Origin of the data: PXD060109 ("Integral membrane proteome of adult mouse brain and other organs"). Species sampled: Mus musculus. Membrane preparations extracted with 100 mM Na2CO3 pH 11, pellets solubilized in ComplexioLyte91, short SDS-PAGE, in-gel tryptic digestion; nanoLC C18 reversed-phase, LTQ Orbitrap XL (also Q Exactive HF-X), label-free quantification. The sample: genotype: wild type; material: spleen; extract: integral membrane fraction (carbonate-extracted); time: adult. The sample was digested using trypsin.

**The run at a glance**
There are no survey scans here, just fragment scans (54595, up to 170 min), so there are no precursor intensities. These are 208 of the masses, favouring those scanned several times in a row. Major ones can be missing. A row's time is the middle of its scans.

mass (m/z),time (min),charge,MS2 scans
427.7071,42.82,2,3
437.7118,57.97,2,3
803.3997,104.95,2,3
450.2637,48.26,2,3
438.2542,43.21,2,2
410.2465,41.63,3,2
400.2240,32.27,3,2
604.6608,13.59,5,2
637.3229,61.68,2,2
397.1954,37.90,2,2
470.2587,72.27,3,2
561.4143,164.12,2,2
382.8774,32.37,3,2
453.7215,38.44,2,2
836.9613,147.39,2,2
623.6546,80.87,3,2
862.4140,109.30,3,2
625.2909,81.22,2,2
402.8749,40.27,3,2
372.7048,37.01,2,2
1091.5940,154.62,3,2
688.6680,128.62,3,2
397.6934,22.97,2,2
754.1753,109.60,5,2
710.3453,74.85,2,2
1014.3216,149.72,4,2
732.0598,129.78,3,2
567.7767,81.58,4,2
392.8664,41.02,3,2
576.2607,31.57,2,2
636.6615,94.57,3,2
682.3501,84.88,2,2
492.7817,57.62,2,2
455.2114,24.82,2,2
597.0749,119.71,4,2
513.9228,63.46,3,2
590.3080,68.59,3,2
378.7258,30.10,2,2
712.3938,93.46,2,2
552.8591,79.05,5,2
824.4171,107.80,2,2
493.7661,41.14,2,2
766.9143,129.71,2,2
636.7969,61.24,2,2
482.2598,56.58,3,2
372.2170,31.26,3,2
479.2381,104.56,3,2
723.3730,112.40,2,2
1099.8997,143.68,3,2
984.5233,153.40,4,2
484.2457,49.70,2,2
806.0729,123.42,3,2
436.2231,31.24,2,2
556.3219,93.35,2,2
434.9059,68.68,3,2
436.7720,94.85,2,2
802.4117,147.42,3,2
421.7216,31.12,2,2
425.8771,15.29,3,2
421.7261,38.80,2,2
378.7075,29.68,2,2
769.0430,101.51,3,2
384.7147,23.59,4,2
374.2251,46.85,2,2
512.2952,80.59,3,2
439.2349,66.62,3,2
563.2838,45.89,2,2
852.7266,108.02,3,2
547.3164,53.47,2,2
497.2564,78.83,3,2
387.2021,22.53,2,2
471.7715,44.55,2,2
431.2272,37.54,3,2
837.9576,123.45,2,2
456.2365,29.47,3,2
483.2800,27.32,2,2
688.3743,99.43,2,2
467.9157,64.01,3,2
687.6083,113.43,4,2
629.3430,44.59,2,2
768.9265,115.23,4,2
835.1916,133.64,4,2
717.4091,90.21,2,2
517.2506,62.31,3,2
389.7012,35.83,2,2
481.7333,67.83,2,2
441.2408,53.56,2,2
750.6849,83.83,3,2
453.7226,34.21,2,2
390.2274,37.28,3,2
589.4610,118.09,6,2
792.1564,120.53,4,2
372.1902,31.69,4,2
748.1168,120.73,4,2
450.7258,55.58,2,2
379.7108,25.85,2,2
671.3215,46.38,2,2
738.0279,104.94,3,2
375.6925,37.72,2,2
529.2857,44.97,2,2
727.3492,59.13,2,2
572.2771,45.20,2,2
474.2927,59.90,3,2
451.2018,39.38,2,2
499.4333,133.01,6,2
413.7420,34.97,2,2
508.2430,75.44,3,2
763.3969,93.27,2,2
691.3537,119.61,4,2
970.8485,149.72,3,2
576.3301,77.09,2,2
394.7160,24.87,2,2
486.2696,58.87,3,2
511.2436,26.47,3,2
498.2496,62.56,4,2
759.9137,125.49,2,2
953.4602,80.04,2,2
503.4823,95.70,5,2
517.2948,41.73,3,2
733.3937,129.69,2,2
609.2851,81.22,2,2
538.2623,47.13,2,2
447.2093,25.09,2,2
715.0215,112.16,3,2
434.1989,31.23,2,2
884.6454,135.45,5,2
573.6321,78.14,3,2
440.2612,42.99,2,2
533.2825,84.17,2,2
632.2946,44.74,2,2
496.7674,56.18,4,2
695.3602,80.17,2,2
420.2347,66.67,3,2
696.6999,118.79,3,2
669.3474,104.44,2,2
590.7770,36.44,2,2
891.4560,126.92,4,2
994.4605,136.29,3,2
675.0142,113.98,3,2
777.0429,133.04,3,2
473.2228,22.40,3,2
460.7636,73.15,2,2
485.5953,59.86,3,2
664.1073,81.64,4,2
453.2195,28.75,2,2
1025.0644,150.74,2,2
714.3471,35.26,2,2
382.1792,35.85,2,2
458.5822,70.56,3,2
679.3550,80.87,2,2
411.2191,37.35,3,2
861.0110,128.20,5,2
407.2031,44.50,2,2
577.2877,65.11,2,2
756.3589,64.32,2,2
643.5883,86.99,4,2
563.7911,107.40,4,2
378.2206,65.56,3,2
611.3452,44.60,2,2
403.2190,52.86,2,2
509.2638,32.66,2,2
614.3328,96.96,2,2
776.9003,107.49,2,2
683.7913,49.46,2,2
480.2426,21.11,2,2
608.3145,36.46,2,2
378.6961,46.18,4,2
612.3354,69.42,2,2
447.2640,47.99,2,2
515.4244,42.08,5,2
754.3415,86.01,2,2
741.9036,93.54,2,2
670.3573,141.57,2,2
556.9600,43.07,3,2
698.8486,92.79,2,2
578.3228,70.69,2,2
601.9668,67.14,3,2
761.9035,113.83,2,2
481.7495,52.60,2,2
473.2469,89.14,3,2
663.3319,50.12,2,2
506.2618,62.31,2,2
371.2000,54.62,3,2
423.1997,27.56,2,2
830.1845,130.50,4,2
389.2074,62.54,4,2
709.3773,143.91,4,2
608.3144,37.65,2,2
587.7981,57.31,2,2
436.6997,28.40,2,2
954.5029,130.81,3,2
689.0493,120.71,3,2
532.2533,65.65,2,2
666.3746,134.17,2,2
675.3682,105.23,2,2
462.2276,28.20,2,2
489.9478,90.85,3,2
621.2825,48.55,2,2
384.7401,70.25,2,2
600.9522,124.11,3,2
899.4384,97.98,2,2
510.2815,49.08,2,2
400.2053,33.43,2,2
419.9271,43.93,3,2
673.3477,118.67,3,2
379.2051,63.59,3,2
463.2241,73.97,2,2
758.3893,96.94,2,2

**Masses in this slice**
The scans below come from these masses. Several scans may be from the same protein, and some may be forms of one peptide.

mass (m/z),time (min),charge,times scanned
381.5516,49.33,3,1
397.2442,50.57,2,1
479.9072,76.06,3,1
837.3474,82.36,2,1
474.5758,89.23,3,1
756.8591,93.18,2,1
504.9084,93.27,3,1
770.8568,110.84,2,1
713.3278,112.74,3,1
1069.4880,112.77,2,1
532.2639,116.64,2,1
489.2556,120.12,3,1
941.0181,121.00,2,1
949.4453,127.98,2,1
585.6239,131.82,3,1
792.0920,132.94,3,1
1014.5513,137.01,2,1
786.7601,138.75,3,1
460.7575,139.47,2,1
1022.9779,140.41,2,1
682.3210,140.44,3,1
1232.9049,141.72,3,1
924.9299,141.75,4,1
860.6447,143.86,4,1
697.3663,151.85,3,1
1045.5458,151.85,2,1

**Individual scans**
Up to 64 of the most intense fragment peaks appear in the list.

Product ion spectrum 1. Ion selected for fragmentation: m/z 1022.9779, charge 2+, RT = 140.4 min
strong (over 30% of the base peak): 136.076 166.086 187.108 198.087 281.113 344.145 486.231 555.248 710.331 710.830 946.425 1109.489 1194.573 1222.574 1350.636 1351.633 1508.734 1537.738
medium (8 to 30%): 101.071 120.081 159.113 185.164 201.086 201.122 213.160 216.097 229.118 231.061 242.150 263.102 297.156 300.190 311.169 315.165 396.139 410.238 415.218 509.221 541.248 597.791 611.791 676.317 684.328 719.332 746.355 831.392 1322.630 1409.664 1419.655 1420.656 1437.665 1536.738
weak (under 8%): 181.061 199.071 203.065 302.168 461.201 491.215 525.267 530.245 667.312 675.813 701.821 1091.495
Proposed peptide: AEERPTFDYLQSVLDDF (confident)
Source protein: Tyrosine-protein kinase Lyn (Lyn, P25911)
Fragment assignments:
  946.43 b8
  1109.49 b9
  1222.57 b10
  344.15 LDD internal
  281.11 y2
  198.09 QS-H2O internal
  1351.63 b11 13C
  1350.64 b11
  710.83 b12-NH3 2+
  136.08 immonium Y
  710.33 b12-H2O 2+
  187.11 SV internal
  166.09 y1
  1537.74 b13 13C
  1508.73 a13
  486.23 b4
  1194.57 a10
  555.25 b9 2+
  719.33 b12 2+
  1420.66 b12-NH3
  1536.74 b13
  159.11 SV-CO internal
  509.22 y4
  231.06 DD internal
  120.08 immonium F
  1437.67 b12
  1419.66 b12-H2O
  611.79 b10 2+
  101.07 immonium Q
  242.15 LQ internal
  1322.63 a11
  229.12 LD internal
  297.16 QSV-H2O internal
  315.17 QSV internal
  396.14 y3
  216.10 QS internal
  185.16 VL-CO internal
  831.39 b7
  201.09 b2
  684.33 b6
  213.16 VL internal
  415.22 SVLD internal
  263.10 y2-H2O
  201.12 LD-CO internal
  300.19 SVL internal
  1409.66 a12
  203.07 DD-CO internal
  491.22 y4-H2O
  461.20 PTFD internal
  667.31 b6-NH3
  675.81 b11 2+

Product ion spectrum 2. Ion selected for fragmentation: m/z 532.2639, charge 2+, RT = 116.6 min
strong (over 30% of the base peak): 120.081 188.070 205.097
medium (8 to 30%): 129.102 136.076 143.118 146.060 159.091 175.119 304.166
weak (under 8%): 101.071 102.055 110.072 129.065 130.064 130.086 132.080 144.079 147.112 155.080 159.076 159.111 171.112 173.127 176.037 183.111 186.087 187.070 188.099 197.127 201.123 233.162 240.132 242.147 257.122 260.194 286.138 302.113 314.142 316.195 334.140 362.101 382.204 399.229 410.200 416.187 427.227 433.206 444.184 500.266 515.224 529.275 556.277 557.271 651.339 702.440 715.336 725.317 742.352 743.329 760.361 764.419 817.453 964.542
Proposed peptide: LGAGQFGEVW (confident)
Source protein: Tyrosine-protein kinase Lyn (Lyn, P25911) (or a close relative)
Fragment assignments:
  205.10 y1
  120.08 immonium F
  159.09 immonium W
  143.12 a2
  304.17 y2
  334.14 FGE internal
  171.11 b2
  427.23 b5
  186.09 GAG internal
  102.06 immonium E
  760.36 b8
  742.35 b8-H2O
  433.21 y3
  101.07 immonium Q
  286.14 GEV internal
  242.15 b3
  410.20 b5-NH3
  257.12 AGQ internal
  557.27 b6-NH3
  556.28 b6-H2O
  743.33 b8-NH3

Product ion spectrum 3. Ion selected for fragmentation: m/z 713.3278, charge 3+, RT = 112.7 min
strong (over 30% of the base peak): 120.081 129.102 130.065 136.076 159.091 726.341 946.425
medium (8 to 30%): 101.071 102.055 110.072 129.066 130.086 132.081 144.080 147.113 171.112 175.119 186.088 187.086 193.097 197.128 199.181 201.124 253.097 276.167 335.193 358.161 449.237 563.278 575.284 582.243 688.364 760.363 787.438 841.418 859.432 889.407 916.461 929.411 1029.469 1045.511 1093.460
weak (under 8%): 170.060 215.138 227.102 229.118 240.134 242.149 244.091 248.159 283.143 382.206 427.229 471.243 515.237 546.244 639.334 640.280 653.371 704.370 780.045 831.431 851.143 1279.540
Relative to scan 2, this peptide measures about 1074.45 Da heavier. Shared peaks include that scan's b2, b3, b5 and b8. Shifted by that mass: scan 2's y1 to 1279.54 (y10 here).
Proposed peptide: LGAGQFGEVWM[Oxidation]GYYNNSTK (confident)
Source protein: Tyrosine-protein kinase Lyn (Lyn, P25911)
Fragment assignments:
  159.09 immonium W
  946.43 y8
  136.08 immonium Y
  726.34 y6
  120.08 immonium F
  129.10 y1-H2O
  859.43 b9
  563.28 y5
  1093.46 y9
  171.11 b2
  1029.47 y9-CH4SO
  147.11 y1
  102.06 immonium E
  889.41 y7
  201.12 EV-CO internal
  130.09 y1-NH3
  449.24 y4
  760.36 b8
  186.09 GQ internal
  101.07 immonium Q
  1045.51 b10
  841.42 b9-H2O
  335.19 y3
  129.07 GA internal
  427.23 b5
  831.43 a9
  229.12 EV internal
  242.15 b3
  640.28 y10 2+
  248.16 y2
  1279.54 y10

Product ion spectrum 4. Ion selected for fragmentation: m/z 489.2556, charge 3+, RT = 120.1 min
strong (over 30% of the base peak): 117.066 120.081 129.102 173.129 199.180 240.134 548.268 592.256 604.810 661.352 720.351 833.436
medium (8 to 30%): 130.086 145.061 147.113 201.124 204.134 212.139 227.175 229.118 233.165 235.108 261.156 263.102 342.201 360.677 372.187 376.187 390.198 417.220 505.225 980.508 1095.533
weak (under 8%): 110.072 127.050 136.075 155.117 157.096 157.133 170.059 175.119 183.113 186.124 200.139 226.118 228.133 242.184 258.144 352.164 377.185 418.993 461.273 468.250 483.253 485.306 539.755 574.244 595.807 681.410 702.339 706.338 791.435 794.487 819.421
Proposed peptide: GSLLDFLKSDEGGK (confident)
Source protein: Tyrosine-protein kinase Lyn (Lyn, P25911)
Fragment assignments:
  604.81 y11 2+
  548.27 y10 2+
  720.35 y7
  592.26 y6
  129.10 y1-H2O
  120.08 immonium F
  173.13 SL-CO internal
  661.35 y12 2+
  199.18 LL-CO internal
  833.44 y8
  240.13 b3-H2O
  117.07 a2
  376.19 LDF internal
  261.16 y3
  145.06 b2
  1095.53 y10
  390.20 y4
  235.11 DF-CO internal
  980.51 y9
  263.10 DF internal
  229.12 LD internal
  342.20 LLD internal
  201.12 SL internal
  147.11 y1
  417.22 y8 2+
  227.18 LL internal
  505.23 y5
  130.09 y1-NH3
  204.13 y2
  372.19 y4-H2O
  360.68 y7 2+
  702.34 y7-H2O
  258.14 b3
  539.76 y10-NH3 2+
  242.18 LK internal
  483.25 precursor-H2O 3+
  186.12 y2-H2O
  595.81 y11-H2O 2+
  574.24 y6-H2O
  127.05 b2-H2O
  352.16 y7-NH3 2+
  183.11 SL-H2O internal

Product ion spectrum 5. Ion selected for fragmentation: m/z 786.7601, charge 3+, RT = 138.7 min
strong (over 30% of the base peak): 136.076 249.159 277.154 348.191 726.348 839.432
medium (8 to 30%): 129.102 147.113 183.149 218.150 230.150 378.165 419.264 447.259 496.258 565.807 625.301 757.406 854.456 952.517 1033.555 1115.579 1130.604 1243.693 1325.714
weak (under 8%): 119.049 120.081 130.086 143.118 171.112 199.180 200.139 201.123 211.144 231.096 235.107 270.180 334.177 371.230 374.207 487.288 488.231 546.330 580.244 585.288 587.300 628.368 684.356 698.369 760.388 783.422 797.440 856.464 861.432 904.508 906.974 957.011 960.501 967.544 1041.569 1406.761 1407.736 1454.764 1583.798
Proposed peptide: LYAVVTKEEPIYIITEFMAK (confident)
Source protein: Tyrosine-protein kinase Lyn (Lyn, P25911)
Fragment assignments:
  136.08 immonium Y
  249.16 a2
  277.15 b2
  839.43 y7
  726.35 y6
  348.19 b3
  952.52 y8
  1115.58 y9
  129.10 y1-H2O
  1033.56 b9
  1325.71 y11
  496.26 y4
  1243.69 b11
  218.15 y2
  230.15 TK internal
  625.30 y5
  447.26 b4
  183.15 PI-CO internal
  565.81 b10 2+
  378.17 TEF internal
  1130.60 b10
  147.11 y1
  419.26 a4
  171.11 AV internal
  1406.76 b12
  120.08 immonium F
  1583.80 y13
  211.14 PI internal
  546.33 b5
  1041.57 y18 2+
  904.51 b8
  1454.76 y12
  374.21 PIY internal
  334.18 YAV internal
  201.12 y2-NH3
  906.97 y15 2+
  371.23 AVVT internal
  488.23 TKEE internal
  270.18 AVV internal
  231.10 TE internal
  235.11 YA internal
  143.12 AV-CO internal
  130.09 y1-NH3
  487.29 PIYI internal
  200.14 y2-H2O

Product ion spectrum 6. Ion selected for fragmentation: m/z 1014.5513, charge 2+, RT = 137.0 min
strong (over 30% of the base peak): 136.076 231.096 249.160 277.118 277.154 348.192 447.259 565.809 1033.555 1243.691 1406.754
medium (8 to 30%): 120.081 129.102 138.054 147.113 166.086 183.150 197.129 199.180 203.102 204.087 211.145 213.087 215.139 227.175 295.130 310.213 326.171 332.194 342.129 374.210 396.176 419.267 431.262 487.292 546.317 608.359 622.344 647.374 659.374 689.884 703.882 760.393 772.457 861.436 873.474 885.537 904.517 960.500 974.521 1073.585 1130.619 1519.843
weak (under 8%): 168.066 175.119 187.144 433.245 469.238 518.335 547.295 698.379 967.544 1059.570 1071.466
Relative to scan 5, this peptide measures about 330.17 Da lighter. Recurring here: scan 5's b3, b4, b8, b9, b10, b10 2+, b11 and b12. Shifted by that mass: scan 5's y4 to 166.09 (y1 here), y5 to 295.13 (y2 here), y6 to 396.18 (y3 here), y8 to 622.34 (y5 here).
Proposed peptide: LYAVVTKEEPIYIITEF (confident)
Source protein: Tyrosine-protein kinase Lyn (Lyn, P25911)
Fragment assignments:
  136.08 immonium Y
  277.15 b2
  231.10 TE internal
  1243.69 b11
  348.19 b3
  249.16 a2
  1033.56 b9
  277.12 y2-H2O
  1406.75 b12
  565.81 b10 2+
  447.26 b4
  203.10 TE-CO internal
  197.13 IT-H2O internal
  703.88 b12 2+
  396.18 y3
  120.08 immonium F
  419.27 a4
  1130.62 b10
  374.21 PIY internal
  215.14 IT internal
  622.34 y5
  904.52 b8
  1519.84 b13
  647.37 b6
  183.15 PI-CO internal
  227.18 II internal
  213.09 TE-H2O internal
  211.15 PI internal
  295.13 y2
  487.29 PIYI internal
  166.09 y1
  199.18 II-CO internal
  187.14 IT-CO internal
  433.25 YAVV internal

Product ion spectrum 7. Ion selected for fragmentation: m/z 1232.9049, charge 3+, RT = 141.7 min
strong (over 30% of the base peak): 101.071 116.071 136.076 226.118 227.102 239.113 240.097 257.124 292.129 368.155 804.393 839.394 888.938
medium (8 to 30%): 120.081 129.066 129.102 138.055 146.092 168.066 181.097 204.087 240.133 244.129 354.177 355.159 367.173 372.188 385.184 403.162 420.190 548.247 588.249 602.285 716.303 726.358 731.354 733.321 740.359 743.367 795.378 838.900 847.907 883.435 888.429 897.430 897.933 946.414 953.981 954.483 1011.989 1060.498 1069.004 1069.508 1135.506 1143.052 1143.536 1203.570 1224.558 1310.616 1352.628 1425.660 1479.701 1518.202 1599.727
Proposed peptide: EKAEERPTFDYLQSVLDDFYTATEGQYQQQP (probable)
Source protein: Tyrosine-protein kinase Lyn (Lyn, P25911)
Fragment assignments:
  116.07 y1
  227.10 y2-NH3
  226.12 y2-H2O
  136.08 immonium Y
  257.12 QQ internal
  101.07 immonium Q
  292.13 QY internal
  839.39 b14-NH3 2+
  888.94 b15-NH3 2+
  804.39 b13 2+
  838.90 b14-H2O 2+
  897.93 b15 2+ 13C
  355.16 y3-NH3
  420.19 QYQ internal
  548.25 QYQQ internal
  1069.51 b18 2+ 13C
  743.37 b6
  354.18 y3-H2O
  954.48 b16 2+ 13C
  1203.57 b10
  897.43 b15 2+
  847.91 b14 2+
  244.13 y2
  740.36 b12 2+
  385.18 QQQ internal
  120.08 immonium F
  372.19 y3
  888.43 b15-H2O 2+
  1069.00 b18 2+
  795.38 b13-H2O 2+
  1479.70 b12
  731.35 b12-H2O 2+
  602.29 b10 2+
  953.98 b16 2+
  1060.50 b18-NH3 2+
  240.13 b2-H2O

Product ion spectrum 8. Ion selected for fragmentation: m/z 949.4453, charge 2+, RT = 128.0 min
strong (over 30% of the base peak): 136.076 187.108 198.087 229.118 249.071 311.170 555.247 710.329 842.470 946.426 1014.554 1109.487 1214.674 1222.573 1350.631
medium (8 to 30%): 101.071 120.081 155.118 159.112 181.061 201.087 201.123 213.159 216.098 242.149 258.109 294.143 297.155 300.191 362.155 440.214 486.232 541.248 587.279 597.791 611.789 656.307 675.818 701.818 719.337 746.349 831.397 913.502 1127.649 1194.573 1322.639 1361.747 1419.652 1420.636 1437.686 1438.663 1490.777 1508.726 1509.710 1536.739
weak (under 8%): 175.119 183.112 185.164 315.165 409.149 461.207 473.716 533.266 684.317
Relative to scan 1, the neutral mass is about 147.07 Da lighter. Shared peaks include scan 1's b9, b9 2+, b10, b10 2+, b11, b11 2+, b12 2+ and b13. Shifted by that mass: that scan's y3 to 249.07 (y2 here), y4 to 362.16 (y3 here).
Proposed peptide: AEERPTFDYLQSVLDD (confident)
Source protein: Tyrosine-protein kinase Lyn (Lyn, P25911)
Fragment assignments:
  1109.49 b9
  1222.57 b10
  946.43 b8
  229.12 LD internal
  136.08 immonium Y
  198.09 QS-H2O internal
  555.25 b9 2+
  710.33 b12-H2O 2+
  1350.63 b11
  187.11 SV internal
  249.07 y2
  101.07 immonium Q
  362.16 y3
  1508.73 a13
  611.79 b10 2+
  1419.65 b12-H2O
  201.12 LD-CO internal
  1194.57 a10
  719.34 b12 2+
  1420.64 b12-NH3
  242.15 LQ internal
  486.23 b4
  159.11 SV-CO internal
  1536.74 b13
  675.82 b11 2+
  120.08 immonium F
  297.16 QSV-H2O internal
  1322.64 a11
  216.10 QS internal
  213.16 VL internal
  201.09 b2
  831.40 b7
  300.19 SVL internal
  315.17 QSV internal
  473.72 b8 2+
  185.16 VL-CO internal

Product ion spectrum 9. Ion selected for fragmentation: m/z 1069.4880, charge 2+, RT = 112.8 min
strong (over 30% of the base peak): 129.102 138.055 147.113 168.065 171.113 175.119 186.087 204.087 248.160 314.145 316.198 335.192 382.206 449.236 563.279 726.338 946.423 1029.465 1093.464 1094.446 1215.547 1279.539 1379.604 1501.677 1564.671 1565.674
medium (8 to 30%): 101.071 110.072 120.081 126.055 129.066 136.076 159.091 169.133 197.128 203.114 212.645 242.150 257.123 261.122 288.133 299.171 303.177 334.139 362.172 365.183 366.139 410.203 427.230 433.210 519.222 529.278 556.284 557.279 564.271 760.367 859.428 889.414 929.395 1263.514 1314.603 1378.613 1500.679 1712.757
The same neutral mass as scan 3, at another charge and at about the same time. Recurring here: scan 3's y3, y4, y5, y6, y7, y8, y9 and y10.
Proposed peptide: LGAGQFGEVWM[Oxidation]GYYNNSTK (confident)
Source protein: Tyrosine-protein kinase Lyn (Lyn, P25911)
Fragment assignments:
  946.42 y8
  726.34 y6
  1279.54 y10
  1215.55 y10-CH4SO
  563.28 y5
  1029.47 y9-CH4SO
  1565.67 y13 13C
  449.24 y4
  1093.46 y9
  171.11 b2
  335.19 y3
  129.10 y1-H2O
  314.15 GAGQ internal
  147.11 y1
  186.09 GQ internal
  1564.67 y13
  248.16 y2
  1501.68 y13-CH4SO 13C
  427.23 b5
  136.08 immonium Y
  257.12 AGQ internal
  410.20 b5-NH3
  120.08 immonium F
  242.15 b3
  1500.68 y13-CH4SO
  129.07 GA internal
  101.07 immonium Q
  299.17 b4
  889.41 y7
  1314.60 y11-CH4SO
  929.40 y8-NH3
  159.09 immonium W
  859.43 b9
  1378.61 y11
  334.14 FGE internal
  760.37 b8
  433.21 FGEV internal
  556.28 b6-H2O

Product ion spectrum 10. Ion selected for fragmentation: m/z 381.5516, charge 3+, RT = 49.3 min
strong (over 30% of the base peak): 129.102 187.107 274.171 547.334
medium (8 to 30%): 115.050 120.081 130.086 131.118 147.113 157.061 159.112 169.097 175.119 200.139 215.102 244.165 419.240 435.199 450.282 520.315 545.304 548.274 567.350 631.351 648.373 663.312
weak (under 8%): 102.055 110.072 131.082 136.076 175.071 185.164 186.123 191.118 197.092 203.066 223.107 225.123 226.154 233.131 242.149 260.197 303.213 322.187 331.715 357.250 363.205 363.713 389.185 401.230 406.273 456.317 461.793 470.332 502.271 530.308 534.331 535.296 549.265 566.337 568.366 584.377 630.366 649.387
Proposed peptide: SDEGGKVLLPK (probable)
Source protein: Tyrosine-protein kinase Lyn (Lyn, P25911)
Fragment assignments:
  129.10 y1-H2O
  147.11 y1
  244.17 y2
  130.09 y1-NH3
  203.07 b2
  175.07 a2
  226.15 y2-H2O
  357.25 y3
  461.79 y9-H2O 2+
  406.27 y8 2+
  470.33 y4
  102.06 immonium E

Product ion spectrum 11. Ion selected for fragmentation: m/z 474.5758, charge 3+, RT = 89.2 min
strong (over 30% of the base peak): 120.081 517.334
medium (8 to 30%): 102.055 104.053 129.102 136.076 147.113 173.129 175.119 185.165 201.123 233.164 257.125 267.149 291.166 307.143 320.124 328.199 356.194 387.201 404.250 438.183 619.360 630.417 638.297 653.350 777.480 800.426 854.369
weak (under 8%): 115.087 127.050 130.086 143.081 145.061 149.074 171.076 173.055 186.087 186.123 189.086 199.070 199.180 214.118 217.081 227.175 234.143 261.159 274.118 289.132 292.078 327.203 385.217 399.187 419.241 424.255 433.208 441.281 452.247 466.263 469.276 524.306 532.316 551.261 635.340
Proposed peptide: AANVLVSESLMC[Carbamidomethyl]K (confident)
Source protein: Tyrosine-protein kinase Lyn (Lyn, P25911)
Fragment assignments:
  307.14 y2
  438.18 y3
  638.30 y5
  129.10 y1-H2O
  257.13 b3
  356.19 b4
  854.37 y7
  147.11 y1
  102.06 immonium E
  104.05 immonium M
  328.20 a4
  115.09 a2
  469.28 b5
  551.26 y4
  143.08 b2
  130.09 y1-NH3
  327.20 NVL internal
  441.28 a5
  452.25 b5-NH3
  289.13 y2-H2O

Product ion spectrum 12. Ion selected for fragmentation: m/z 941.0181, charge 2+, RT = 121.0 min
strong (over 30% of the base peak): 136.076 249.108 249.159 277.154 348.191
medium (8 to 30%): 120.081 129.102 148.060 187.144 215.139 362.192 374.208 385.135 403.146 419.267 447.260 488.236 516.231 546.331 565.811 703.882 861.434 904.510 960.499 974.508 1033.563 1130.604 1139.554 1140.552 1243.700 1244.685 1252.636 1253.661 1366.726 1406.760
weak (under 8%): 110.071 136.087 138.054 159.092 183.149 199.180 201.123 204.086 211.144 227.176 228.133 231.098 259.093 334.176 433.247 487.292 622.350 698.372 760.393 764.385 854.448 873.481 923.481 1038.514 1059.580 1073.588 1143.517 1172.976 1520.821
Against scan 6, this peptide measures about 147.07 Da lighter. Shared peaks include scan 6's b4, b8, b9, b10, b10 2+, b11, b12 and b12 2+. Moved by the same mass: that scan's y2 to 148.06 (y1 here), y3 to 249.11 (y2 here).
Proposed peptide: LYAVVTKEEPIYIITE (confident)
Source protein: Tyrosine-protein kinase Lyn (Lyn, P25911)
Fragment assignments:
  136.08 immonium Y
  249.11 y2
  277.15 b2
  249.16 a2
  348.19 b3
  1243.70 b11
  1033.56 b9
  1406.76 b12
  447.26 b4
  215.14 IT internal
  148.06 y1
  488.24 TKEE internal
  565.81 b10 2+
  419.27 a4
  374.21 PIY internal
  904.51 b8
  1130.60 b10
  362.19 y3
  187.14 IT-CO internal
  703.88 b12 2+
  546.33 b5
  231.10 y2-H2O
  183.15 PI-CO internal
  487.29 PIYI internal
  199.18 II-CO internal
  334.18 YAV internal
  622.35 b11 2+
  211.14 PI internal
  227.18 II internal
  201.12 VT internal
  259.09 EE internal
  433.25 YAVV internal

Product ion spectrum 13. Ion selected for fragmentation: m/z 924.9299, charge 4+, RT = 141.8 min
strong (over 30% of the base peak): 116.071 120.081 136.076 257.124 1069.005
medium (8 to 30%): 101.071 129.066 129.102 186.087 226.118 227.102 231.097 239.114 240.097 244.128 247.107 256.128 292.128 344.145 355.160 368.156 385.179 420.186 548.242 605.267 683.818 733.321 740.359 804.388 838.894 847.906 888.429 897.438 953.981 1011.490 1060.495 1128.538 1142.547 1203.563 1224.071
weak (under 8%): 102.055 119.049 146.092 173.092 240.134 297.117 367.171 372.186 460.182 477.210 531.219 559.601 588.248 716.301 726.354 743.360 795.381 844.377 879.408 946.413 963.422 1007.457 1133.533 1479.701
The same neutral mass as scan 7, at another charge and at about the same time. Shared peaks include that scan's b13 2+, b14 2+, b15 2+, b16 2+, b18 2+, y1, y2 and y3.
Proposed peptide: EKAEERPTFDYLQSVLDDFYTATEGQYQQQP (confident)
Source protein: Tyrosine-protein kinase Lyn (Lyn, P25911)
Fragment assignments:
  136.08 immonium Y
  116.07 y1
  120.08 immonium F
  1069.01 b18 2+
  257.12 QQ internal
  227.10 y2-NH3
  101.07 immonium Q
  897.44 b15 2+
  1142.55 b19 2+
  804.39 b13 2+
  226.12 y2-H2O
  838.89 b14-H2O 2+
  292.13 QY internal
  888.43 b15-H2O 2+
  847.91 b14 2+
  740.36 b12 2+
  344.15 LDD internal
  548.24 QYQQ internal
  1011.49 b17 2+
  186.09 GQ internal
  683.82 b11 2+
  1060.50 b18-NH3 2+
  953.98 b16 2+
  244.13 y2
  355.16 y3-NH3
  1224.07 b20 2+
  420.19 QYQ internal
  1203.56 b10
  385.18 QQQ internal
  231.10 TE internal
  1479.70 b12
  1133.53 b19-H2O 2+
  795.38 b13-H2O 2+
  372.19 y3
  743.36 b6
  240.13 b2-H2O
  173.09 TA internal
  477.21 GQYQ internal
  102.06 a1

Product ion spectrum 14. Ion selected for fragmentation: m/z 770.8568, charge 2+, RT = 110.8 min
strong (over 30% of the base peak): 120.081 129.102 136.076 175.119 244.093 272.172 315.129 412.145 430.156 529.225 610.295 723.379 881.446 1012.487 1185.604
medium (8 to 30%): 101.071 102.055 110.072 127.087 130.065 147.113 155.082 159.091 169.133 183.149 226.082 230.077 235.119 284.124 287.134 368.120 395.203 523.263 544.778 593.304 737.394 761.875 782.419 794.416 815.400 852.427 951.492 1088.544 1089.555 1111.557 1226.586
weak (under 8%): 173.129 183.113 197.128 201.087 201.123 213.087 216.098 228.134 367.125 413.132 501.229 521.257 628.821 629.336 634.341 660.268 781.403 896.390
Proposed peptide: [Formyl]-TNADVMSALSQGYR (probable)
Source protein: Tyrosine-protein kinase Lyn (Lyn, P25911)
Fragment assignments:
  1012.49 y9
  430.16 b4
  881.45 y8
  529.23 b5
  412.15 b4-H2O
  244.09 b2
  610.30 y5
  315.13 b3
  175.12 y1
  723.38 y6
  136.08 immonium Y
  794.42 y7
  1111.56 y10
  1226.59 y11
  395.20 y3
  226.08 b2-H2O
  523.26 y4
  287.13 a3
  101.07 immonium Q
  102.06 a1
  501.23 a5
  183.11 LS-H2O internal
  216.10 a2
  173.13 LS-CO internal
  201.12 LS internal
  413.13 b4-NH3
  660.27 b6

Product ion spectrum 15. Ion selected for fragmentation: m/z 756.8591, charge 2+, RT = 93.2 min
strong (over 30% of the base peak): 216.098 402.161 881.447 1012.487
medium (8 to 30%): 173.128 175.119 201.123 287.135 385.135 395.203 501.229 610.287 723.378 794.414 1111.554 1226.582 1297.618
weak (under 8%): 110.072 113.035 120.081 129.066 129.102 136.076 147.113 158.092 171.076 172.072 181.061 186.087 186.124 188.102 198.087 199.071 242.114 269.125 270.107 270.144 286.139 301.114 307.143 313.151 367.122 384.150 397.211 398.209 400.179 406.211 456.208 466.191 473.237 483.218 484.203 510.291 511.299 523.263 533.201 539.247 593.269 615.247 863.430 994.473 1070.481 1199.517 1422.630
Against scan 14, the neutral mass is about 28.00 Da lighter. Shared peaks include scan 14's y4, y5, y6, y7, y8, y9, y10 and y11. Shifted by that mass: scan 14's b2 to 216.10, b3 to 287.14, b4 to 402.16, b5 to 501.23.
Proposed peptide: TNADVMSALSQGYR (confident)
Source protein: Tyrosine-protein kinase Lyn (Lyn, P25911)
Fragment assignments:
  1012.49 y9
  881.45 y8
  216.10 b2
  402.16 b4
  1226.58 y11
  794.41 y7
  1111.55 y10
  610.29 y5
  723.38 y6
  1297.62 y12
  385.14 b4-NH3
  287.14 b3
  175.12 y1
  501.23 b5
  395.20 y3
  173.13 LS-CO internal
  201.12 LS internal
  186.09 NA internal
  301.11 NAD internal
  136.08 immonium Y
  484.20 b5-NH3
  523.26 y4
  473.24 a5
  483.22 b5-H2O
  384.15 b4-H2O
  199.07 b2-NH3
  270.11 b3-NH3
  994.47 y9-H2O
  286.14 ADV internal
  269.13 b3-H2O
  198.09 b2-H2O
  158.09 y1-NH3
  188.10 a2
  400.18 NADV internal
  863.43 y8-H2O
  615.25 b6-NH3
  593.27 y5-NH3

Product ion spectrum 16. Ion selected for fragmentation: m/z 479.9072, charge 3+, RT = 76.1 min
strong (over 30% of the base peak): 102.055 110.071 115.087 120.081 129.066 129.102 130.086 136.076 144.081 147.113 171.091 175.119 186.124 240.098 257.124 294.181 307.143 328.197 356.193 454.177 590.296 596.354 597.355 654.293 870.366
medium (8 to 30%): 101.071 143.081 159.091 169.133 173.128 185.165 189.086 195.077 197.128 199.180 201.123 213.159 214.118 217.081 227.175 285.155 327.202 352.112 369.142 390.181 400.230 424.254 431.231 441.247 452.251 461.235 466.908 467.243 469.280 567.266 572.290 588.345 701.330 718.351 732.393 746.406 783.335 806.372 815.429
Relative to scan 11, this peptide measures about 15.99 Da heavier. Recurring here: scan 11's b2, b3, b4, b5, y1 and y2. Shifted by that mass: that scan's y3 to 454.18, y4 to 567.27, y5 to 654.29, y7 to 870.37.
Proposed peptide: AANVLVSESLM[Oxidation]C[Carbamidomethyl]K (confident)
Source protein: Tyrosine-protein kinase Lyn (Lyn, P25911)
Fragment assignments:
  129.10 y1-H2O
  654.29 y5
  147.11 y1
  454.18 y3
  356.19 b4
  590.30 y5-CH4SO
  257.12 b3
  307.14 y2
  870.37 y7
  102.06 immonium E
  130.09 y1-NH3
  240.10 b3-NH3
  115.09 a2
  328.20 a4
  806.37 y7-CH4SO
  143.08 b2
  469.28 b5
  390.18 y3-CH4SO
  452.25 b5-NH3
  567.27 y4
  327.20 NVL internal
  285.16 ANV internal
  783.34 y6

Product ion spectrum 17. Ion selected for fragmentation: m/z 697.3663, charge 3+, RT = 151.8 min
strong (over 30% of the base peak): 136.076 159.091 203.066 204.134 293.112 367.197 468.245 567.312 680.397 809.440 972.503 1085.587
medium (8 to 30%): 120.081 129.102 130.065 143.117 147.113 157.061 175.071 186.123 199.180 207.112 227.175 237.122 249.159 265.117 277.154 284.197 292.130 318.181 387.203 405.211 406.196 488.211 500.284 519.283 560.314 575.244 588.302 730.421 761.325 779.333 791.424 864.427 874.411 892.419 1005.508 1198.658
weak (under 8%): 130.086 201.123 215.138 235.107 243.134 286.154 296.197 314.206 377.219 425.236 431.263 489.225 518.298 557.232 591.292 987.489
Proposed peptide: SDVWSFGILLYEIVTYGK (confident)
Source protein: Tyrosine-protein kinase Lyn (Lyn, P25911)
Fragment assignments:
  136.08 immonium Y
  972.50 y8
  468.25 y4
  159.09 immonium W
  809.44 y7
  680.40 y6
  367.20 y3
  567.31 y5
  204.13 y2
  1085.59 y9
  203.07 b2
  293.11 YE internal
  779.33 b7
  892.42 b8
  120.08 immonium F
  406.20 LYE internal
  129.10 y1-H2O
  265.12 TY internal
  488.21 b4
  147.11 y1
  761.33 b7-H2O
  292.13 SFG internal
  175.07 a2
  199.18 IL-CO internal
  575.24 b5
  874.41 b8-H2O
  249.16 LY-CO internal
  1005.51 b9
  186.12 y2-H2O
  318.18 FGI internal
  791.42 y7-H2O
  864.43 a8
  227.18 IL internal
  405.21 SFGI internal
  207.11 SF-CO internal
  519.28 LLYE internal
  277.15 LY internal
  237.12 TY-CO internal
  284.20 GIL internal
  286.15 VW internal
  235.11 SF internal
  201.12 VT internal
  987.49 b9-H2O
  243.13 EI internal
  431.26 FGIL internal
  314.21 IVT internal
  215.14 EI-CO internal
  557.23 b5-H2O
  130.09 y1-NH3
  296.20 IVT-H2O internal

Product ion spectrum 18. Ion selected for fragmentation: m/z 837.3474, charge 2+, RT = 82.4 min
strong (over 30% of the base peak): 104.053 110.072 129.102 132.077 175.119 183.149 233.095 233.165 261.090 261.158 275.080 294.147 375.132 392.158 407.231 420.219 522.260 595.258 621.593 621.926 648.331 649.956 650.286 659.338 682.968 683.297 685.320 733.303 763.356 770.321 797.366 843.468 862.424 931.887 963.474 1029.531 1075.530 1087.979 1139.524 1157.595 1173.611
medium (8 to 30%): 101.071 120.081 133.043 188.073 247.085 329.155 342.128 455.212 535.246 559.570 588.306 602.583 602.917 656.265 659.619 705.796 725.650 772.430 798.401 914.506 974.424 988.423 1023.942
Proposed peptide: MENC[Carbamidomethyl]PDELYDIM[Oxidation]K (confident)
Source protein: Tyrosine-protein kinase Lyn (Lyn, P25911)
Fragment assignments:
  261.09 b2
  1139.52 y9
  1075.53 y9-CH4SO
  375.13 b3
  233.10 a2
  104.05 immonium M
  733.30 PDELYD internal
  294.15 y2
  650.29 y10 2+
  522.26 y4
  407.23 y3
  685.32 y5
  129.10 y1-H2O
  133.04 immonium C(cam)
  798.40 y6
  342.13 PDE internal
  455.21 PDEL internal
Apparently also in the isolation window: RGDEHHYQC[Carbamidomethyl]QVEHEGLAQPLTVDLDSSAR (4+, m/z 837.64): y1 175.12, b3 329.16, y4 420.22, y5 535.25, b5 595.26, y6 648.33, y7 763.36, y8 862.42, y9 963.47, y11 1173.61

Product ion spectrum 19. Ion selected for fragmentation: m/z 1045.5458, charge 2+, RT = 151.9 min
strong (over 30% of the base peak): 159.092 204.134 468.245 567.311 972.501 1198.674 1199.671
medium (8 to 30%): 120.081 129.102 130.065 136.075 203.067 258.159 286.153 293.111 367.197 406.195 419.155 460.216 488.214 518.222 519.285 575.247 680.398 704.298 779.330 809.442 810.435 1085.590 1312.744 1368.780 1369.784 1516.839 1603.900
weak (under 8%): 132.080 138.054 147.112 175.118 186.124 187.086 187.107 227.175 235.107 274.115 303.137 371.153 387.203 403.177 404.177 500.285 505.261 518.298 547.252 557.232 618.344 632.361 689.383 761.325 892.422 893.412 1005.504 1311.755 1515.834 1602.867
The same neutral mass as scan 17, at another charge and at about the same time. Recurring here: that scan's y2, y3, y4, y5, y6, y7, y8 and y9.
Proposed peptide: SDVWSFGILLYEIVTYGK (confident)
Source protein: Tyrosine-protein kinase Lyn (Lyn, P25911)
Fragment assignments:
  159.09 immonium W
  468.25 y4
  204.13 y2
  1199.67 y10 13C
  567.31 y5
  1198.67 y10
  972.50 y8
  1369.78 y12 13C
  367.20 y3
  1085.59 y9
  1368.78 y12
  680.40 y6
  488.21 b4
  575.25 b5
  809.44 y7
  406.20 LYE internal
  120.08 immonium F
  203.07 b2
  286.15 VW internal
  129.10 y1-H2O
  293.11 YE internal
  258.16 VW-CO internal
  136.08 immonium Y
  704.30 b6-H2O
  779.33 b7
  460.22 a4
  557.23 b5-H2O
  1602.87 y14
  1311.76 y11
  892.42 b8
  761.33 b7-H2O
  227.18 IL internal
  147.11 y1
  1515.83 y13
  547.25 a5
  187.11 y2-NH3
  186.12 y2-H2O
  1005.50 b9
  235.11 SF internal

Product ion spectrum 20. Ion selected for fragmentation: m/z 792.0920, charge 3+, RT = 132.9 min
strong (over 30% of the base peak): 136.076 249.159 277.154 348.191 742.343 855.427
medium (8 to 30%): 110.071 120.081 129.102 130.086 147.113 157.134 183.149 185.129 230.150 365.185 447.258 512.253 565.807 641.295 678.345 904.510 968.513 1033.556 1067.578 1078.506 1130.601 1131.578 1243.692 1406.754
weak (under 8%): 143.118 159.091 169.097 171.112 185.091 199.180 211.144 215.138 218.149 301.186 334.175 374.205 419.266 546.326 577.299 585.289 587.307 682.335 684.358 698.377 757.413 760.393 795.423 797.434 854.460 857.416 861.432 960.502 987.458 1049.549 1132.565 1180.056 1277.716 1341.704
Relative to scan 5, the neutral mass is about 16.00 Da heavier. The peaks in common include scan 5's b8, b9, b10, b10 2+, b11, b12, y1 and y2. Shifted by that mass: scan 5's y4 to 512.25, y5 to 641.30, y6 to 742.34, y7 to 855.43, y8 to 968.51.
Proposed peptide: LYAVVTKEEPIYIITEFM[Oxidation]AK (confident)
Source protein: Tyrosine-protein kinase Lyn (Lyn, P25911)
Fragment assignments:
  136.08 immonium Y
  249.16 a2
  742.34 y6
  277.15 b2
  855.43 y7
  348.19 b3
  678.35 y6-CH4SO
  1243.69 b11
  1033.56 b9
  129.10 y1-H2O
  512.25 y4
  1131.58 y9
  968.51 y8
  904.51 b8
  565.81 b10 2+
  641.30 y5
  447.26 b4
  120.08 immonium F
  1067.58 y9-CH4SO
  183.15 PI-CO internal
  365.19 y3
  1406.75 b12
  230.15 TK internal
  147.11 y1
  1130.60 b10
  130.09 y1-NH3
  419.27 a4
  577.30 y5-CH4SO
  211.14 PI internal
  1341.70 y11
  143.12 AV-CO internal
  171.11 AV internal
  546.33 b5
  218.15 y2
  374.21 PIY internal
  301.19 y3-CH4SO
  1277.72 y11-CH4SO
  215.14 IT internal
  334.18 YAV internal

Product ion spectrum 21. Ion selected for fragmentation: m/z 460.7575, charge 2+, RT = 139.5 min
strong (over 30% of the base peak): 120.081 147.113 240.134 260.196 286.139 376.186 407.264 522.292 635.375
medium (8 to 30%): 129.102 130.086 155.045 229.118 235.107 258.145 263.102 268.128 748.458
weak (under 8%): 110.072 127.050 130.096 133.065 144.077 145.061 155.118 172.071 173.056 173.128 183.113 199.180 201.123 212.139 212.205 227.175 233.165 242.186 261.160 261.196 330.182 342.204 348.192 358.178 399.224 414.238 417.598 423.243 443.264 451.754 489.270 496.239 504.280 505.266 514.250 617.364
Proposed peptide: [Formyl]-GSLLDFLK (likely); or GS[Formyl]LLDFLK (unlikely)
Source protein: Tyrosine-protein kinase Lyn (Lyn, P25911) (or a close relative)
Fragment assignments (top candidate):
  635.38 y5
  522.29 y4
  376.19 LDF internal
  147.11 y1
  407.26 y3
  286.14 b3
  120.08 immonium F
  260.20 y2
  258.15 a3
  268.13 b3-H2O
  130.09 y1-NH3
  263.10 DF internal
  129.10 y1-H2O
  748.46 y6
  229.12 LD internal
  155.05 b2-H2O
  235.11 DF-CO internal
  199.18 LL-CO internal
  496.24 b5-H2O
  173.06 b2
  399.22 b4
  173.13 SL-CO internal
  145.06 a2
  489.27 LLDF internal
  233.17 FL-CO internal
  342.20 LLD internal
  242.19 y2-H2O
  261.16 FL internal
  617.36 y5-H2O
  514.25 b5
  201.12 SL internal
  451.75 precursor-H2O 2+
  227.18 LL internal
  504.28 y4-H2O
  505.27 y4-NH3
  183.11 SL-H2O internal

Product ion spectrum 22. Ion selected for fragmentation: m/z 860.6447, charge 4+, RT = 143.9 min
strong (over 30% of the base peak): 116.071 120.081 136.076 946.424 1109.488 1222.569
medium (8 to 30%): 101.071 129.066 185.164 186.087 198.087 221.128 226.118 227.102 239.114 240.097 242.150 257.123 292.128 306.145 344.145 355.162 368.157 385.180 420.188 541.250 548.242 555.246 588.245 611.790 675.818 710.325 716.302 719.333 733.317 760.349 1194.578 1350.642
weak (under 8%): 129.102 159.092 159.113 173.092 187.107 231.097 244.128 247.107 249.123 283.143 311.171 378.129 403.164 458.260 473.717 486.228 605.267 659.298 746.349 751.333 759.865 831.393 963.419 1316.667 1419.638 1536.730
Relative to scan 13, this peptide measures about 257.14 Da lighter. Shared peaks include that scan's y1 and y2. Moved by the same mass, divided by the ion's charge: scan 13's b6 to 486.23 (b4 here), b10 to 946.42 (b8 here), b11 2+ to 555.25 (b9 2+ here), b12 to 1222.57 (b10 here), b12 2+ to 611.79 (b10 2+ here).
Proposed peptide: AEERPTFDYLQSVLDDFYTATEGQYQQQP (probable)
Source protein: Tyrosine-protein kinase Lyn (Lyn, P25911)
Fragment assignments:
  136.08 immonium Y
  116.07 y1
  1109.49 b9
  946.42 b8
  1222.57 b10
  120.08 immonium F
  101.07 immonium Q
  227.10 y2-NH3
  555.25 b9 2+
  257.12 QQ internal
  710.33 b12-H2O 2+
  226.12 y2-H2O
  292.13 QY internal
  221.13 TF-CO internal
  611.79 b10 2+
  719.33 b12 2+
  675.82 b11 2+
  344.15 LDD internal
  548.24 QYQQ internal
  242.15 LQ internal
  420.19 QYQ internal
  385.18 QQQ internal
  355.16 y3-NH3
  760.35 b13-NH3 2+
  1194.58 a10
  186.09 GQ internal
  759.87 b13-H2O 2+
  486.23 b4
  1419.64 b12-H2O
  831.39 b7
  249.12 TF internal
  187.11 SV internal
  1536.73 b13
  231.10 TE internal
  173.09 a2
  378.13 DDF internal
  159.11 SV-CO internal
  473.72 b8 2+
  244.13 y2

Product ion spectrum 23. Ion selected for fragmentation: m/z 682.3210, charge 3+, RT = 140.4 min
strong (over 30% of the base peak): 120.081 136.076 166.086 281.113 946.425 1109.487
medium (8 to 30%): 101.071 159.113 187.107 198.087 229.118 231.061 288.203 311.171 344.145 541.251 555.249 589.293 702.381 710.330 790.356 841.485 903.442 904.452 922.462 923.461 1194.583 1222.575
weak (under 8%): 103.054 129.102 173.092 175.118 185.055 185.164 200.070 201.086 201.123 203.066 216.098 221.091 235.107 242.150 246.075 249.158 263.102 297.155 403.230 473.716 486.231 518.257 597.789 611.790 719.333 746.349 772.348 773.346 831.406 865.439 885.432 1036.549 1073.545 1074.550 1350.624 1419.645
Same neutral mass as scan 1, in a different charge state and at about the same time. Recurring here: that scan's b9, b9 2+, b10, b10 2+, b11, b12 2+, y1 and y2.
Proposed peptide: AEERPTFDYLQSVLDDF (confident)
Source protein: Tyrosine-protein kinase Lyn (Lyn, P25911)
Fragment assignments:
  120.08 immonium F
  166.09 y1
  136.08 immonium Y
  1109.49 b9
  946.43 b8
  281.11 y2
  1222.58 b10
  198.09 QS-H2O internal
  344.15 LDD internal
  555.25 b9 2+
  231.06 DD internal
  187.11 SV internal
  710.33 b12-H2O 2+
  159.11 SV-CO internal
  101.07 immonium Q
  229.12 LD internal
  1194.58 a10
  486.23 b4
  611.79 b10 2+
  1419.65 b12-H2O
  263.10 y2-H2O
  173.09 a2
  235.11 b4-NH3 2+
  831.41 b7
  242.15 LQ internal
  203.07 DD-CO internal
  1350.62 b11
  473.72 b8 2+
  201.09 b2
  216.10 QS internal
  719.33 b12 2+
  201.12 LD-CO internal

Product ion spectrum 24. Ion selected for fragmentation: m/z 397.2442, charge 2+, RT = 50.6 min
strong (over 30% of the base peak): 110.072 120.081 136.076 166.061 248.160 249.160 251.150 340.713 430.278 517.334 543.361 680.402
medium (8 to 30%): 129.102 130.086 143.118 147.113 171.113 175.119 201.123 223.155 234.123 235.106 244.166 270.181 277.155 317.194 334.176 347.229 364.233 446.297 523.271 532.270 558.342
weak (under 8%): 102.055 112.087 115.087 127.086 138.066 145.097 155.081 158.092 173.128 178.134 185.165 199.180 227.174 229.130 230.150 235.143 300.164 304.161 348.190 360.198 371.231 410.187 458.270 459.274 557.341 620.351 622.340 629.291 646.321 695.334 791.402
Against scan 5, the neutral mass is about 1564.78 Da lighter. Recurring here: scan 5's b2, b3 and y1.
Proposed peptide: LYAVVTK (confident)
Source protein: Tyrosine-protein kinase Lyn (Lyn, P25911)
Fragment assignments:
  136.08 immonium Y
  249.16 a2
  517.33 y5
  248.16 y2
  680.40 y6
  129.10 y1-H2O
  347.23 y3
  147.11 y1
  334.18 YAV internal
  130.09 y1-NH3
  270.18 AVV internal
  277.16 b2
  446.30 y4
  371.23 AVVT internal
  230.15 y2-H2O
  348.19 b3
Apparently also in the isolation window: IHLLAAR (2+, m/z 397.26): y1 175.12, b2 251.15, y3 317.19, b3 364.23, y4 430.28, y5 543.36

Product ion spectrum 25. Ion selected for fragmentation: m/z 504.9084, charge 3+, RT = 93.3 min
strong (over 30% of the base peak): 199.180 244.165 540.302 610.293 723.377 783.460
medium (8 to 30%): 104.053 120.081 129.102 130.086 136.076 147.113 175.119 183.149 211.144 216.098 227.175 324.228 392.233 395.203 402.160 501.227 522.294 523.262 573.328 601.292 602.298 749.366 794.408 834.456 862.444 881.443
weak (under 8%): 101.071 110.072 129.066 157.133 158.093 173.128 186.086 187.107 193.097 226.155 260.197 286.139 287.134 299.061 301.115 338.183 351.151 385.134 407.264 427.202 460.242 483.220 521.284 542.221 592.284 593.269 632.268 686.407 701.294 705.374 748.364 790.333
The same neutral mass as scan 15, in a different charge state and at about the same time. The peaks in common include that scan's b5, y1, y3, y4, y5, y6, y7 and y8.
Proposed peptide: TNADVMSALSQGYR (confident)
Source protein: Tyrosine-protein kinase Lyn (Lyn, P25911)
Fragment assignments:
  610.29 y5
  723.38 y6
  395.20 y3
  523.26 y4
  216.10 b2
  175.12 y1
  881.44 y8
  136.08 immonium Y
  402.16 b4
  104.05 immonium M
  501.23 b5
  794.41 y7
  593.27 y5-NH3
  701.29 b7-H2O
  385.13 b4-NH3
  287.13 b3
  158.09 y1-NH3
  186.09 NA internal
  483.22 b5-H2O
  592.28 y5-H2O
  705.37 y6-H2O
  632.27 b6
  286.14 ADV internal
  790.33 b8
  101.07 immonium Q
  301.12 NAD internal
  338.18 y2
Apparently also in the isolation window: IIPLLTDPK (2+, m/z 505.32): y1 147.11, b2 227.18, y2 244.17, b3 324.23, y4 460.24, y6 686.41, y7 783.46

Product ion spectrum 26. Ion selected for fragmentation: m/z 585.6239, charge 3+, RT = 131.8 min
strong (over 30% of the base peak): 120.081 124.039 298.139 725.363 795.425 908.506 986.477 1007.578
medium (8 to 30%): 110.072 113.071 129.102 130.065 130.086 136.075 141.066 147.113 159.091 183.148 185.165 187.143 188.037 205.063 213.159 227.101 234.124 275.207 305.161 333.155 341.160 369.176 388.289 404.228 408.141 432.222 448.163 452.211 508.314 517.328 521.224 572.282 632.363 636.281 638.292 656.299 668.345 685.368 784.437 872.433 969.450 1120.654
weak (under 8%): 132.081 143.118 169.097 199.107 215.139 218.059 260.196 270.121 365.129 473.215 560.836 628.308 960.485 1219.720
Proposed peptide: WTAPEAINFGC[Carbamidomethyl]FTIK (confident)
Source protein: Tyrosine-protein kinase Lyn (Lyn, P25911)
Fragment assignments:
  120.08 immonium F
  298.14 APE internal
  725.36 y6
  986.48 y8
  129.10 y1-H2O
  872.43 y7
  656.30 b6
  159.09 immonium W
  147.11 y1
  638.29 b6-H2O
  668.35 y5
  130.09 y1-NH3
  432.22 INFG internal
  969.45 y8-NH3
  341.16 b3-H2O
  508.31 y4
  369.18 APEA internal
  365.13 FGC[Carbamidomethyl] internal
  260.20 y2
  270.12 b2-H2O
  628.31 a6
Apparently also in the isolation window: GM[Oxidation]GGAFVLVLYDEIKK (3+, m/z 585.98): b2 205.06, y2 275.21, y3 388.29, y5 632.36, b7 636.28, y6 795.43, y7 908.51, y8 1007.58, y9 1120.65

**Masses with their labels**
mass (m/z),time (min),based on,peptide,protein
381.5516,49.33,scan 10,SDEGGKVLLPK,Lyn
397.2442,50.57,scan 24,LYAVVTK,Lyn
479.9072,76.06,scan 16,AANVLVSESLM[Oxidation]C[Carbamidomethyl]K,Lyn
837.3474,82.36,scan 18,MENC[Carbamidomethyl]PDELYDIM[Oxidation]K,Lyn
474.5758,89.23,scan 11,AANVLVSESLMC[Carbamidomethyl]K,Lyn
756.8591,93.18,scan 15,TNADVMSALSQGYR,Lyn
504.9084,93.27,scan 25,TNADVMSALSQGYR,Lyn
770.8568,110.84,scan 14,[Formyl]-TNADVMSALSQGYR,Lyn
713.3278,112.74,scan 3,LGAGQFGEVWM[Oxidation]GYYNNSTK,Lyn
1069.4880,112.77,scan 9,LGAGQFGEVWM[Oxidation]GYYNNSTK,Lyn
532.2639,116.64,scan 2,LGAGQFGEVW,Lyn (or a close relative)
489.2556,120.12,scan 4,GSLLDFLKSDEGGK,Lyn
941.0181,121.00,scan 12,LYAVVTKEEPIYIITE,Lyn
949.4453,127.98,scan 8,AEERPTFDYLQSVLDD,Lyn
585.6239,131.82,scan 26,WTAPEAINFGC[Carbamidomethyl]FTIK,Lyn
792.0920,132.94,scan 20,LYAVVTKEEPIYIITEFM[Oxidation]AK,Lyn
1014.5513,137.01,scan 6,LYAVVTKEEPIYIITEF,Lyn
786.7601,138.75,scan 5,LYAVVTKEEPIYIITEFMAK,Lyn
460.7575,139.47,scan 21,[Formyl]-GSLLDFLK (site uncertain),Lyn (or a close relative)
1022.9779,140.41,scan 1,AEERPTFDYLQSVLDDF,Lyn
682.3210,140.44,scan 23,AEERPTFDYLQSVLDDF,Lyn
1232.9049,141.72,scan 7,EKAEERPTFDYLQSVLDDFYTATEGQYQQQP,Lyn
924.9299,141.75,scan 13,EKAEERPTFDYLQSVLDDFYTATEGQYQQQP,Lyn
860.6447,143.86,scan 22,AEERPTFDYLQSVLDDFYTATEGQYQQQP,Lyn
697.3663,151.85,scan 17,SDVWSFGILLYEIVTYGK,Lyn
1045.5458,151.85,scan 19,SDVWSFGILLYEIVTYGK,Lyn

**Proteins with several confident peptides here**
- Scans 1, 2, 3, 4, 5, 6, 7, 8, 9, 10, 11, 12, 13, 14, 15, 16, 17, 18, 19, 20, 21, 22, 23, 24, 25 and 26: 18 peptides of Tyrosine-protein kinase Lyn (Lyn, P25911). These scans cover residues 253-271, 305-343, 370-382, 409-441, 448-461, 465-477 and 482-512 of its 512 residues. 2 of the peptides could also come from a close relative.